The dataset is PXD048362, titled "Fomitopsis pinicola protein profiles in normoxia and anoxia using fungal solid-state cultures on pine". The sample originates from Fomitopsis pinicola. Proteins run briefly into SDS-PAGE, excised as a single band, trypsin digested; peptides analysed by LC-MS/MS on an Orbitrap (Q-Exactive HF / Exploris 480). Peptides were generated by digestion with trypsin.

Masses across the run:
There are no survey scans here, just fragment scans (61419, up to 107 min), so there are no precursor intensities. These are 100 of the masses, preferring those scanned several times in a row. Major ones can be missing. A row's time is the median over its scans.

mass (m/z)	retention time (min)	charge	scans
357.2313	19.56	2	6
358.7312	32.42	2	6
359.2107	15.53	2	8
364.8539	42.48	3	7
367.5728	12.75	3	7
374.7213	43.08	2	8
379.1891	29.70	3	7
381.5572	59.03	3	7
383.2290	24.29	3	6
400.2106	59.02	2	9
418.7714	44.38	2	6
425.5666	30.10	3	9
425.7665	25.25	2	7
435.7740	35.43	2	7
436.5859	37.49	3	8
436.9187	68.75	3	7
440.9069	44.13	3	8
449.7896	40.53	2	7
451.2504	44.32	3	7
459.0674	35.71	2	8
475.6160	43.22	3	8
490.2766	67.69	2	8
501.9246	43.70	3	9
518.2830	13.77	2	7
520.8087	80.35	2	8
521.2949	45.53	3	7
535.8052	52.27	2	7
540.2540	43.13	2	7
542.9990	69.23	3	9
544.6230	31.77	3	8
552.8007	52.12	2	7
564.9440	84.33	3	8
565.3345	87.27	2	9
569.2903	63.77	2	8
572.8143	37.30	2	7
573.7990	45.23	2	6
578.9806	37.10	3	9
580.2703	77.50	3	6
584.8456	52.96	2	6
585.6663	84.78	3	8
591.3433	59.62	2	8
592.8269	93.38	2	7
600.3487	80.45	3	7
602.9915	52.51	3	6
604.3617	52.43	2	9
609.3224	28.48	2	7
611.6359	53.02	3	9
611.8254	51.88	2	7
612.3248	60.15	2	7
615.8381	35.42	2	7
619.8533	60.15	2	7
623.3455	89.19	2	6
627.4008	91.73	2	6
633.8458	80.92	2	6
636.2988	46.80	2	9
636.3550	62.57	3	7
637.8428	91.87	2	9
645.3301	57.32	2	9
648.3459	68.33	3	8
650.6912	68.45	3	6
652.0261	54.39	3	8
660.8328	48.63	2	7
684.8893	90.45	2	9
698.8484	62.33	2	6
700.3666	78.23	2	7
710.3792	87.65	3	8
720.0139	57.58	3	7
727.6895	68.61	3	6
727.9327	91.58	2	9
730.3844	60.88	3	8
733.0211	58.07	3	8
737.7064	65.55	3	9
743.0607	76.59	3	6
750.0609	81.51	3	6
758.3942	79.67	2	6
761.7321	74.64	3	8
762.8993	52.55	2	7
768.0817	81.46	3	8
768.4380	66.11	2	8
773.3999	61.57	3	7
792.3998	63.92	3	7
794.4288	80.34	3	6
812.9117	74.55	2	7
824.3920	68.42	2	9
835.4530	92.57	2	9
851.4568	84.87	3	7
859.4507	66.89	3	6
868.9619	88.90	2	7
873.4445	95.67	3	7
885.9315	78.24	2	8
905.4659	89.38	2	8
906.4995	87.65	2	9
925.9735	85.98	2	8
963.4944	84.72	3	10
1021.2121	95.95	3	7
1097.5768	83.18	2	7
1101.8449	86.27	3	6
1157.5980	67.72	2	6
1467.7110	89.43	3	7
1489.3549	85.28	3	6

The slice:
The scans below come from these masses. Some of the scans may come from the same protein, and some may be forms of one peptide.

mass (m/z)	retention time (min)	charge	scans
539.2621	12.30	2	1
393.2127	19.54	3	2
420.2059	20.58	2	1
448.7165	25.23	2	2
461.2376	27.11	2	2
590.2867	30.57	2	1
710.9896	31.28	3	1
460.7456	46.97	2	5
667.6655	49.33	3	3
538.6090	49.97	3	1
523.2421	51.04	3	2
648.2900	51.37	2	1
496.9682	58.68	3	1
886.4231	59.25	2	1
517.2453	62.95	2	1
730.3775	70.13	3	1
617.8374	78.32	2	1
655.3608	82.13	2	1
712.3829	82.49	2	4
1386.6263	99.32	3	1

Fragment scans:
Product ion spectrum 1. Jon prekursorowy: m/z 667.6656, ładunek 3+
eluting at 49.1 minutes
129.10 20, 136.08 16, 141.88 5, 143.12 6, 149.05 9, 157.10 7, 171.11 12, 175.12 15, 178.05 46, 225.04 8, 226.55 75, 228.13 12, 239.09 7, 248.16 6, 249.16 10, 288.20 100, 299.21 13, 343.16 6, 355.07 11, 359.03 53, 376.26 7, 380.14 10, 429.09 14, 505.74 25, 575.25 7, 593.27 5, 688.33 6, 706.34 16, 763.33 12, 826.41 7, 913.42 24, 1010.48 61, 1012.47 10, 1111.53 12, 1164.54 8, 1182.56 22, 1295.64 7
Possible peptides:
1. IGGVESYIATPSGDYDKTK 0.99
Source protein: Dienelactone hydrolase domain-containing protein (FOMPIDRAFT_1023529, S8FHW2, Fomitopsis schrenkii)
Fragment ions:
y1-H2O 129.10
imm. Y 136.08
a2 143.12
b2 171.11
b3 228.13
y2 248.16
y3 376.26
int(ESY) 380.14
y9 2+ 505.74
b7-H2O 688.33
b7 706.34
y7 826.41
y8 913.42
y9 1010.48
y10 1111.53
y11-H2O 1164.54
y11 1182.56
y12 1295.64

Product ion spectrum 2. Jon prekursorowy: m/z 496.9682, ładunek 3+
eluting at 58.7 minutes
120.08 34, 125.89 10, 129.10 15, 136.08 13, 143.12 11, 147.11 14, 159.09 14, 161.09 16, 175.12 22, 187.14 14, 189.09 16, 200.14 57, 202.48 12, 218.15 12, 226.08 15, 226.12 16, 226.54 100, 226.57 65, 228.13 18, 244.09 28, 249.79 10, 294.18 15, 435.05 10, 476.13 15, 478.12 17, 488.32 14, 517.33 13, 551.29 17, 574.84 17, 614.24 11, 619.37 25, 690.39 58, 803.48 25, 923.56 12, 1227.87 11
Possible peptides:
1. NIIPQVGIHSVLAK 0.90
Source protein: Ubiquitin C-terminal hydrolase Ubp10 (DAEQUDRAFT_722564, A0A165T4X5, Daedalea quercina)
Fragment ions:
y1-H2O 129.10
y1 147.11
a2 200.14
y2 218.15
b2 228.13
y5 517.33
y11 2+ 574.84
y9 923.56

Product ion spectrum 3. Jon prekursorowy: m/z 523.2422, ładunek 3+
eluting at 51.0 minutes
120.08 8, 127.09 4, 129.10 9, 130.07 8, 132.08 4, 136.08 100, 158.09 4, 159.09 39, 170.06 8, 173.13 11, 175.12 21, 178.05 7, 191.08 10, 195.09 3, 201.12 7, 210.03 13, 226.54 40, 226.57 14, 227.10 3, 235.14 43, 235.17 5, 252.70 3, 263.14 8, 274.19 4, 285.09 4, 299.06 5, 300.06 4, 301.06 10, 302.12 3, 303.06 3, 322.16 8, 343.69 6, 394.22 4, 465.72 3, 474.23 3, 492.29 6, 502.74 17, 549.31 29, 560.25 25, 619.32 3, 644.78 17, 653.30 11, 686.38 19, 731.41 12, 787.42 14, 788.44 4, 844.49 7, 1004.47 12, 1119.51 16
Possible peptides:
1. VYWDGC(cam)THGFAVR 0.99
Source protein: Dienelactone hydrolase domain-containing protein (FOMPIDRAFT_1023529, S8FHW2, Fomitopsis schrenkii)
Fragment ions:
imm. F 120.08
imm. Y 136.08
y1-NH3 158.09
imm. W 159.09
y1 175.12
int(HG) 195.09
a2 235.14
b2 263.14
y2 274.19
y6 2+ 343.69
y7 2+ 394.22
y8-NH3 2+ 465.72
y8 2+ 474.23
y4 492.29
y9 2+ 502.74
y5 549.31
y10 2+ 560.25
y11-NH3 2+ 644.78
y11 2+ 653.30
y6 686.38
y7 787.42
y9 1004.47
y10 1119.51

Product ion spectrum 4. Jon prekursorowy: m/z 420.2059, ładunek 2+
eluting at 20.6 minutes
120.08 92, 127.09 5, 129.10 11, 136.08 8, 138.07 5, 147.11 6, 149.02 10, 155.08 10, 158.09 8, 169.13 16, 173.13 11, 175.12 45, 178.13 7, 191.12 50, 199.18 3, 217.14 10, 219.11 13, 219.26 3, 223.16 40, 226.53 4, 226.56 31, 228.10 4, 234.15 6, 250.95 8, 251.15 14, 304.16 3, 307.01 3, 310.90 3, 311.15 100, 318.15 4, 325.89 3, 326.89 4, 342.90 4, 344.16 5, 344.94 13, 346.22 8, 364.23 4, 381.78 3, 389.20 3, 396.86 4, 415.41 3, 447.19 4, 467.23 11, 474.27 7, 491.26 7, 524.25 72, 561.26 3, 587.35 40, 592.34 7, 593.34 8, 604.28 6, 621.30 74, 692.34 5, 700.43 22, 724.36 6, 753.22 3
Possible peptides:
1. FAPGYER 0.99
Source protein: Dienelactone hydrolase domain-containing protein (FOMPIDRAFT_1023529, S8FHW2, Fomitopsis schrenkii)
Fragment ions:
imm. F 120.08
int(PG-CO) 127.09
imm. Y 136.08
int(PG) 155.08
y1-NH3 158.09
y1 175.12
a2 191.12
b2 219.11
y2 304.16
y5 2+ 311.15
int(PGY) 318.15
int(PGYE) 447.19
y3 467.23
y4 524.25
y5-NH3 604.28
y5 621.30

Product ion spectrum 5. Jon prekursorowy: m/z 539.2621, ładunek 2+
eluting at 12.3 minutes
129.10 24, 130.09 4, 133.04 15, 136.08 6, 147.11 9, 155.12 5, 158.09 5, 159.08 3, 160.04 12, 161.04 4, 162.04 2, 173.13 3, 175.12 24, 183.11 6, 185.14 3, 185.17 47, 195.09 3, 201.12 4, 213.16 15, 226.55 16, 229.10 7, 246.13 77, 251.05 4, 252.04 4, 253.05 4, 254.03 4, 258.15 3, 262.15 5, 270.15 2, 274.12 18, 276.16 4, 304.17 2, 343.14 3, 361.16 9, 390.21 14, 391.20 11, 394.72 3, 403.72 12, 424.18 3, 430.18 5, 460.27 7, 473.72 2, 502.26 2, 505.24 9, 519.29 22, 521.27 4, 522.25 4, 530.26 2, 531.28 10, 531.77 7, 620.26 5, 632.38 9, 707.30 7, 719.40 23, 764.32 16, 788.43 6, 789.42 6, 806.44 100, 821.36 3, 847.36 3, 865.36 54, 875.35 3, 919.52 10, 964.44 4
Possible peptides:
1. LVTGSDDGSAR 0.99
Source protein: EML-like second beta-propeller domain-containing protein (FOMPIDRAFT_1147116, S8E8U6, Fomitopsis schrenkii)
Fragment ions:
y1-NH3 158.09
y1 175.12
a2 185.17
b2 213.16
int(VTG) 258.15
y4 390.21
y9-H2O 2+ 424.18
y10-H2O 2+ 473.72
y5 505.24
p-H2O 2+ 530.26
y6 620.26
y7 707.30
y8 764.32
y9-H2O 847.36
y9 865.36
y10 964.44

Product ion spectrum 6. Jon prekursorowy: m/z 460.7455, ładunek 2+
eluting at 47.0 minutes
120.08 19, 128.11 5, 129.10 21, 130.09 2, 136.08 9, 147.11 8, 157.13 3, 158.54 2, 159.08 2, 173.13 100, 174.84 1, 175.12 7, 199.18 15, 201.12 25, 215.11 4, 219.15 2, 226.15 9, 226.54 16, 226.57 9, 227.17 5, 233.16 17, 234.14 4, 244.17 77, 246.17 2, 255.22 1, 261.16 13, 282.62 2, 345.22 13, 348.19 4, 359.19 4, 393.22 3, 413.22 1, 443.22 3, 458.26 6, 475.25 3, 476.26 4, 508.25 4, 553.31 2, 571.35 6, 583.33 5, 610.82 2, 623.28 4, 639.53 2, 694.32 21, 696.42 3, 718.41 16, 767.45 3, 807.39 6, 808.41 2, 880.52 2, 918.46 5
Possible peptides:
1. LLADDFAR 0.99
Source protein: Dienelactone hydrolase domain-containing protein (FOMPIDRAFT_1023529, S8FHW2, Fomitopsis schrenkii)
Fragment ions:
imm. F 120.08
y1 175.12
a2 199.18
b2 227.17
y3 393.22
y4 508.25
y5 623.28
y6 694.32
y7 807.39

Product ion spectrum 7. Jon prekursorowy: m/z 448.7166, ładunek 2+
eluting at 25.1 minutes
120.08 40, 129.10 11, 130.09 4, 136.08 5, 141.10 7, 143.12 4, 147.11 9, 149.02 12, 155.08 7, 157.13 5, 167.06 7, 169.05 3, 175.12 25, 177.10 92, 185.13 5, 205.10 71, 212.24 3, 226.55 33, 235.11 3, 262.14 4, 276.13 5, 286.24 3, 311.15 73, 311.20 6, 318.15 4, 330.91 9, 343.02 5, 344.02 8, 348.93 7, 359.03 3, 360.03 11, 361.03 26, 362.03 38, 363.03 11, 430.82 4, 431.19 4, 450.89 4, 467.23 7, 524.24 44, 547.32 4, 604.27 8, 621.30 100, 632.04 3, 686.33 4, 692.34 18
Relative to scan 4, the neutral mass is about 57.02 Da heavier. Recurring here: scan 4's y1, y3, y4, y5 and y5 2+. Shifted by that mass: that scan's b2 to 276.13 (b3 here).
Possible peptides:
1. GFAPGYER 0.99
Source protein: Dienelactone hydrolase domain-containing protein (FOMPIDRAFT_1023529, S8FHW2, Fomitopsis schrenkii)
Fragment ions:
imm. F 120.08
imm. Y 136.08
int(PG) 155.08
y1 175.12
a2 177.10
b2 205.10
b3 276.13
y5 2+ 311.15
y3 467.23
y4 524.24
y5-NH3 604.27
y5 621.30
y6 692.34

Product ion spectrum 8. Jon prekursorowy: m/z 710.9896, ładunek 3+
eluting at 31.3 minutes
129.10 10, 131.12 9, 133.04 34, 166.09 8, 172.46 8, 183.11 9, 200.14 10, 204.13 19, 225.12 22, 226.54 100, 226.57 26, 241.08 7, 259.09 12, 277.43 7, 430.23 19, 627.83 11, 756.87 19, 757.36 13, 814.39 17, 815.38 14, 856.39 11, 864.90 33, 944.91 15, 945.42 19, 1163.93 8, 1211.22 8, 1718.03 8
Possible peptides:
1. (ac)-SLC(cam)TDC(cam)VSGVRHEGTPEGK 0.90
Source protein: Dienelactone hydrolase domain-containing protein (FOMPIDRAFT_1023529, S8FHW2, Fomitopsis schrenkii)
Fragment ions:
y1-H2O 129.10
imm. C(cam) 133.04
y2 204.13
b2-H2O 225.12
y4 430.23
y14 2+ 756.87
y15 2+ 814.39
y16-NH3 2+ 856.39
y16 2+ 864.90
y17 2+ 944.91

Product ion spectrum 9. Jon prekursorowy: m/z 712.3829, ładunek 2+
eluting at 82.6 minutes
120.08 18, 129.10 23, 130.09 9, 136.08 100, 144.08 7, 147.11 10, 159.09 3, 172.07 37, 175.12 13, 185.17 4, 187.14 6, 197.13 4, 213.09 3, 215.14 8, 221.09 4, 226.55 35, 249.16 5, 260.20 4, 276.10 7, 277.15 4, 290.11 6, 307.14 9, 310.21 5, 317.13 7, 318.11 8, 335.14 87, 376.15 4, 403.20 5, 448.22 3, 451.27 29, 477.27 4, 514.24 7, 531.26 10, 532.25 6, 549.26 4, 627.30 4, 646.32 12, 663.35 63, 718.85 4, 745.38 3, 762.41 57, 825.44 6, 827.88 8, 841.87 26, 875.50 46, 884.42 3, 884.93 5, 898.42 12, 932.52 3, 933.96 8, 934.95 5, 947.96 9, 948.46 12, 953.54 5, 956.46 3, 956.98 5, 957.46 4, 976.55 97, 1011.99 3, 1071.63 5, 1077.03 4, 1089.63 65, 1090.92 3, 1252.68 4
Possible peptides:
1. NGYLTIVPDYLR 0.99
Source protein: Dienelactone hydrolase domain-containing protein (FOMPIDRAFT_1023529, S8FHW2, Fomitopsis schrenkii)
Fragment ions:
imm. Y 136.08
a2 144.08
b2 172.07
y1 175.12
int(LT-CO) 187.14
int(VP) 197.13
int(PD) 213.09
int(LT) 215.14
int(GY) 221.09
int(YL-CO) 249.16
int(YL) 277.15
a3 307.14
int(IVP) 310.21
b3-H2O 317.13
b3-NH3 318.11
b3 335.14
int(PDY) 376.15
b4 448.22
y3 451.27
b5-H2O 531.26
y5-NH3 646.32
y5 663.35
y6 762.41
y7 875.50
b9-NH3 956.46
y8 976.55
y9-H2O 1071.63
y9 1089.63

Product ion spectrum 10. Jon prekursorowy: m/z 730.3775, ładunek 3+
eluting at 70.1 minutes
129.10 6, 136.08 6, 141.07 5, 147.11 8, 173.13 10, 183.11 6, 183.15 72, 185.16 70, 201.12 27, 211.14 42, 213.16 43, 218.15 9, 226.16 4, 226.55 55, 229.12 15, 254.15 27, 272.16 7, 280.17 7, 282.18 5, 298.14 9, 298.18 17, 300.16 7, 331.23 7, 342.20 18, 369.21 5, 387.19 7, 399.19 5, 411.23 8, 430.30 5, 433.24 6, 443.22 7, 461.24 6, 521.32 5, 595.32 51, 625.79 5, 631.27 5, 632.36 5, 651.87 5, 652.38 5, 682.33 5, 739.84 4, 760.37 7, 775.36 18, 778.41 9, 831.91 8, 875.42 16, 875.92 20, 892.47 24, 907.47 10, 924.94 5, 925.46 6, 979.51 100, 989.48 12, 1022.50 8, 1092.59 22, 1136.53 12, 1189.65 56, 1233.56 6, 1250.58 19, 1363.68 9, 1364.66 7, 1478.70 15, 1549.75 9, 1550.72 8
Possible peptides: not identified
A peptide near this m/z would explain some peaks: GTLPISYPSDVLAK, charge 2, m/z 730.90; its peaks: y1 147.11, y2 218.15, b3 272.16, y3 331.23, b4 369.21, y4 430.30, y6 632.36, y8 892.47, y9 979.51, y10 1092.59, y11 1189.65

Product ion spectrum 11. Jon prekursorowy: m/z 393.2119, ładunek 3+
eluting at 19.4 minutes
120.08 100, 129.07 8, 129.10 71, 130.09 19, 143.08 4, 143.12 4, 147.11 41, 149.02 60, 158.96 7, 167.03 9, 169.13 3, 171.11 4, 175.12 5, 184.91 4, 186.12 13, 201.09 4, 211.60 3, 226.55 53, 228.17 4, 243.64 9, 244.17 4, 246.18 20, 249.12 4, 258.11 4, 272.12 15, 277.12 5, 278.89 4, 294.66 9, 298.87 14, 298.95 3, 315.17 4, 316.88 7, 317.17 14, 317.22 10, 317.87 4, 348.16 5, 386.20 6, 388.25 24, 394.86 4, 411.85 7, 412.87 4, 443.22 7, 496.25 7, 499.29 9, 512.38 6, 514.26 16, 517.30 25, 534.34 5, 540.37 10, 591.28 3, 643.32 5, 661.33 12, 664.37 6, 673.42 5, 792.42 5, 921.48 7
Possible peptides:
1. AGKEGAFEAAVK 0.99
Source protein: Dienelactone hydrolase domain-containing protein (FOMPIDRAFT_1023529, S8FHW2, Fomitopsis schrenkii)
Fragment ions:
b3-H2O 2+ 120.08
b2 129.07
y1-H2O 129.10
y1-NH3 130.09
int(AA) 143.08
int(AV-CO) 143.12
y1 147.11
int(AV) 171.11
int(GK) 186.12
int(EA) 201.09
y2-H2O 228.17
y2 246.18
b6-NH3 2+ 249.12
int(EGA) 258.11
int(EAA) 272.12
int(FE) 277.12
int(GKE) 315.17
y3 317.22
int(AFE) 348.16
b4 386.20
y4 388.25
b5 443.22
b6-H2O 496.25
y5-H2O 499.29
b6 514.26
y5 517.30
b7-H2O 643.32
b7 661.33
y6 664.37
y8 792.42

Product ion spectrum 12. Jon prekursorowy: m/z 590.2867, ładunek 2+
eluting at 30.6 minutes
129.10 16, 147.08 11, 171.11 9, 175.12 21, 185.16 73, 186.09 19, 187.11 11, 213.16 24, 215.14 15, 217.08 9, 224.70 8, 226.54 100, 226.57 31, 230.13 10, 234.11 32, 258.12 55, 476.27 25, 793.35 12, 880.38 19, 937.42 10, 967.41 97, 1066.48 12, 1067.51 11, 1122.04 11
Possible peptides:
1. IVSSSDDGMLR 0.99
Source protein: EML-like second beta-propeller domain-containing protein (FOMPIDRAFT_1147116, S8E8U6, Fomitopsis schrenkii)
Fragment ions:
y1 175.12
a2 185.16
int(VS) 187.11
b2 213.16
y4 476.27
y7 793.35
y8 880.38
y9 967.41
y10 1066.48

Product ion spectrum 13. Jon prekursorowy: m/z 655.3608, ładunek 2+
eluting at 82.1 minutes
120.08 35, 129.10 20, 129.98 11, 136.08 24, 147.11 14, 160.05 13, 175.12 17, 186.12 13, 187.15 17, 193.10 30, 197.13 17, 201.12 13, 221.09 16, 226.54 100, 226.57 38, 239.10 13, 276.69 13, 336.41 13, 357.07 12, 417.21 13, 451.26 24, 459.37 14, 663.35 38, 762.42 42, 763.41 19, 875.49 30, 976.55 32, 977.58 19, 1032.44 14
Against scan 9, this peptide measures about 114.04 Da lighter. The peaks in common include scan 9's y1, y3, y5, y6, y7 and y8. Moved by the same mass: that scan's b3 to 221.09 (b2 here).
Possible peptides:
1. GYLTIVPDYLR 0.99
Source protein: Dienelactone hydrolase domain-containing protein (FOMPIDRAFT_1023529, S8FHW2, Fomitopsis schrenkii)
Fragment ions:
imm. Y 136.08
y1 175.12
a2 193.10
b2 221.09
b4-H2O 417.21
y3 451.26
y5 663.35
y6 762.42
y7 875.49
y8 976.55

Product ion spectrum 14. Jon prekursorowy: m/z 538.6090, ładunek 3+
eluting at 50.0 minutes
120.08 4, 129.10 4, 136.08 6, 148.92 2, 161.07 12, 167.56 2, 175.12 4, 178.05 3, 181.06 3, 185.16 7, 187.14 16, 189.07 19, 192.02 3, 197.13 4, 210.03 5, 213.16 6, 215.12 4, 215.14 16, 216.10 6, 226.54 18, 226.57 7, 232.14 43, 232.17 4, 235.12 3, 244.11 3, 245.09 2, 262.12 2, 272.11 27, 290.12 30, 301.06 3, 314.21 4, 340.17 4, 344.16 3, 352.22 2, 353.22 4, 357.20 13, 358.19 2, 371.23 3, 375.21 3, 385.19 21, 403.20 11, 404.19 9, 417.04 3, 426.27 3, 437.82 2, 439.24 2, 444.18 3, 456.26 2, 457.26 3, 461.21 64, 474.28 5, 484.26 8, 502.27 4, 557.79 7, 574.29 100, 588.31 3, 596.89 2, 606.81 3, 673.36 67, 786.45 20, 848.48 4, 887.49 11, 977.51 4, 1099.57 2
Possible peptides:
1. SQVSPHEFLQEVGR selected as M+1 0.65
Source protein: Ubiquitin C-terminal hydrolase Ubp10 (DAEQUDRAFT_722564, A0A165T4X5, Daedalea quercina), if the peptide is right
Fragment ions:
imm. F 120.08
y1 175.12
y2-NH3 215.12
b2 216.10
y2 232.14
y9 2+ 557.79
y5 588.31
y7 848.48
y8 977.51

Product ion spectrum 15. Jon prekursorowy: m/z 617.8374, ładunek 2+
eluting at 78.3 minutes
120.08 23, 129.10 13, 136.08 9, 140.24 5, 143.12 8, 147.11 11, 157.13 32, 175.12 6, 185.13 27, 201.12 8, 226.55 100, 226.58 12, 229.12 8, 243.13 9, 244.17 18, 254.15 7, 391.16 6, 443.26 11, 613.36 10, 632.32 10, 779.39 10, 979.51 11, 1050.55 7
Possible peptides:
1. ALASLFDQLEK 0.99
Source protein: Acyltransferase (FOMPIDRAFT_146865, S8DL32, Fomitopsis schrenkii)
Fragment ions:
imm. F 120.08
y1-H2O 129.10
y1 147.11
a2 157.13
b2 185.13
y5 632.32
y6 779.39
y8 979.51
y9 1050.55

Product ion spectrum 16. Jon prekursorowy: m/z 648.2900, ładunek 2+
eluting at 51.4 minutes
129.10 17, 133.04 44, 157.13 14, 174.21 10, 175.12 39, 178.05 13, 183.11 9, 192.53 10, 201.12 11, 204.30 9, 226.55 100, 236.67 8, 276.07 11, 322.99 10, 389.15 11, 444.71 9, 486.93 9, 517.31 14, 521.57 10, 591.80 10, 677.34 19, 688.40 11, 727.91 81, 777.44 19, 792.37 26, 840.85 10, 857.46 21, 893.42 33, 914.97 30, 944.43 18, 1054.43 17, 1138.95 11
Possible peptides:
1. (ac)-SLC(cam)TDC(cam)VSGVR 0.99
Source protein: Dienelactone hydrolase domain-containing protein (FOMPIDRAFT_1023529, S8FHW2, Fomitopsis schrenkii)
Fragment ions:
imm. C(cam) 133.04
y1 175.12
y5 517.31
y6 677.34
y7 792.37
y8 893.42

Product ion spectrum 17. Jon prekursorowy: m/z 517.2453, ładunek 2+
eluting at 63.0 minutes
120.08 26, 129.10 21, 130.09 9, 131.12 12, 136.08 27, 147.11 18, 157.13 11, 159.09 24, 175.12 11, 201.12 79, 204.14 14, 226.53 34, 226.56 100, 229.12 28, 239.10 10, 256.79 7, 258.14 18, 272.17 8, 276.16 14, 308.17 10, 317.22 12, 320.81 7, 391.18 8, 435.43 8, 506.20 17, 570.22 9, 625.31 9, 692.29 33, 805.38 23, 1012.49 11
Possible peptides:
1. DLLWDDEK 0.99
Source protein: Acyltransferase (FOMPIDRAFT_146865, S8DL32, Fomitopsis schrenkii)
Fragment ions:
y1-H2O 129.10
y1-NH3 130.09
y1 147.11
imm. W 159.09
a2 201.12
b2 229.12
y2-H2O 258.14
y2 276.16
y3 391.18
y4 506.20
y5 692.29
y6 805.38

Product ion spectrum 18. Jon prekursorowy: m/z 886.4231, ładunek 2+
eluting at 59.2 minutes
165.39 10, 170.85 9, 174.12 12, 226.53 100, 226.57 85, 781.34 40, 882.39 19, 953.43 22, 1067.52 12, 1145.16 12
Against scan 1, this peptide measures about 229.14 Da lighter. Moved by the same mass: scan 1's y9 to 781.34 (y7 here), y10 to 882.39 (y8 here), y11 to 953.43 (y9 here).
Possible peptides:
1. IGGVESYIATPSGDYDK 0.60
Source protein: Dienelactone hydrolase domain-containing protein (FOMPIDRAFT_1023529, S8FHW2, Fomitopsis schrenkii), if the peptide is right
Fragment ions:
y7 781.34
y8 882.39
y9 953.43

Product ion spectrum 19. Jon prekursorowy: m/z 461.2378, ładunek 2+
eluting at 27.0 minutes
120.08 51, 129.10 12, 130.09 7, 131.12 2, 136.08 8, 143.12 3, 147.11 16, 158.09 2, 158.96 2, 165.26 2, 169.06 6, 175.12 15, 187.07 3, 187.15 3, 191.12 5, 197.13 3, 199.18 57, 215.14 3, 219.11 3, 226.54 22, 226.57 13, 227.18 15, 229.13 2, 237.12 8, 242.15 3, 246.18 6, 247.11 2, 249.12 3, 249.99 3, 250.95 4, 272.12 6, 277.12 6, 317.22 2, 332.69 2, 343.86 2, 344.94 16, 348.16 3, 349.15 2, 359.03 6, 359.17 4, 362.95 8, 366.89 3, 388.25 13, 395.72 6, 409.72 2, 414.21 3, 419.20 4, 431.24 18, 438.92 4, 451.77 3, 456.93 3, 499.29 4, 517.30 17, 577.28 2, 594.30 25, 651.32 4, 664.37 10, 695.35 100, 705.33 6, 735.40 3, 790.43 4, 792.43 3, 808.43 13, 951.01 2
Compared with scan 11, this peptide measures about 256.15 Da lighter. Recurring here: scan 11's y1, y2, y3, y4, y5, y6 and y8. Shifted by that mass: that scan's b5 to 187.07 (b2 here).
Possible peptides:
1. EGAFEAAVK 0.99
Source protein: Dienelactone hydrolase domain-containing protein (FOMPIDRAFT_1023529, S8FHW2, Fomitopsis schrenkii)
Fragment ions:
imm. F 120.08
y1-H2O 129.10
y1-NH3 130.09
y1 147.11
b2-H2O 169.06
b2 187.07
int(AAV) 242.15
y2 246.18
int(EAA) 272.12
y3 317.22
y6 2+ 332.69
int(AFE) 348.16
y4 388.25
int(AFEA) 419.20
y5-H2O 499.29
y5 517.30
y6 664.37
y7 735.40
y8 792.43

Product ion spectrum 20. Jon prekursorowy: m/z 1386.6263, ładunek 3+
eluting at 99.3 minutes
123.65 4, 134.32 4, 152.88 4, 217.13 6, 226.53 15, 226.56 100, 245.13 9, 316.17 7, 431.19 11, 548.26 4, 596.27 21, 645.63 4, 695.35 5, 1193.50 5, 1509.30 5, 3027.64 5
Possible peptides: none found

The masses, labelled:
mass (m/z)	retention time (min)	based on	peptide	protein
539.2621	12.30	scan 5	LVTGSDDGSAR	EML-like second beta-propeller domain-containing protein (S8E8U6)
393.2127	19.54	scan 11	AGKEGAFEAAVK	Dienelactone hydrolase domain-containing protein (S8FHW2)
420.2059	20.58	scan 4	FAPGYER	Dienelactone hydrolase domain-containing protein (S8FHW2)
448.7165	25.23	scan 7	GFAPGYER	Dienelactone hydrolase domain-containing protein (S8FHW2)
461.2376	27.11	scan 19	EGAFEAAVK	Dienelactone hydrolase domain-containing protein (S8FHW2)
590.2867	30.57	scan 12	IVSSSDDGMLR	EML-like second beta-propeller domain-containing protein (S8E8U6)
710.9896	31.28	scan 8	(ac)-SLC(cam)TDC(cam)VSGVRHEGTPEGK	Dienelactone hydrolase domain-containing protein (S8FHW2)
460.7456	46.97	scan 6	LLADDFAR	Dienelactone hydrolase domain-containing protein (S8FHW2)
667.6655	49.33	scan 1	IGGVESYIATPSGDYDKTK	Dienelactone hydrolase domain-containing protein (S8FHW2)
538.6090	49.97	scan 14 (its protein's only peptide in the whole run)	SQVSPHEFLQEVGR selected as M+1 (uncertain)	Ubiquitin C-terminal hydrolase Ubp10 (A0A165T4X5), if the peptide is right (rests on one peptide)
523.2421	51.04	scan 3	VYWDGC(cam)THGFAVR	Dienelactone hydrolase domain-containing protein (S8FHW2)
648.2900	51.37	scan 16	(ac)-SLC(cam)TDC(cam)VSGVR	Dienelactone hydrolase domain-containing protein (S8FHW2)
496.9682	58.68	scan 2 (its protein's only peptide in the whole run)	NIIPQVGIHSVLAK	Ubiquitin C-terminal hydrolase Ubp10 (A0A165T4X5) (rests on one peptide)
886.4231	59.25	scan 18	IGGVESYIATPSGDYDK (uncertain)	Dienelactone hydrolase domain-containing protein (S8FHW2), if the peptide is right
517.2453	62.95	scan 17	DLLWDDEK	Acyltransferase (S8DL32)
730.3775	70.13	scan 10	not assigned	-
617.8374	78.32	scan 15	ALASLFDQLEK	Acyltransferase (S8DL32)
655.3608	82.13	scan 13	GYLTIVPDYLR	Dienelactone hydrolase domain-containing protein (S8FHW2)
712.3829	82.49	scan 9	NGYLTIVPDYLR	Dienelactone hydrolase domain-containing protein (S8FHW2)
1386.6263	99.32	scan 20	not assigned	-

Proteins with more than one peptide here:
- Scans 1, 3, 4, 6, 7, 8, 9, 11, 13, 16 and 19: 11 peptides of Dienelactone hydrolase domain-containing protein (FOMPIDRAFT_1023529, S8FHW2, Fomitopsis schrenkii). These scans cover residues 2-20, 24-42, 60-79, 200-220 and 230-241 of its 247 residues. Scan 18 may belong here too.
- Scans 5 and 12: 2 peptides of EML-like second beta-propeller domain-containing protein (FOMPIDRAFT_1147116, S8E8U6, Fomitopsis schrenkii). These scans cover residues 483-493 and 609-619 of its 638 residues.
- Scans 15 and 17: 2 peptides of Acyltransferase (FOMPIDRAFT_146865, S8DL32, Fomitopsis schrenkii). These scans cover residues 242-249 and 526-536 of its 640 residues.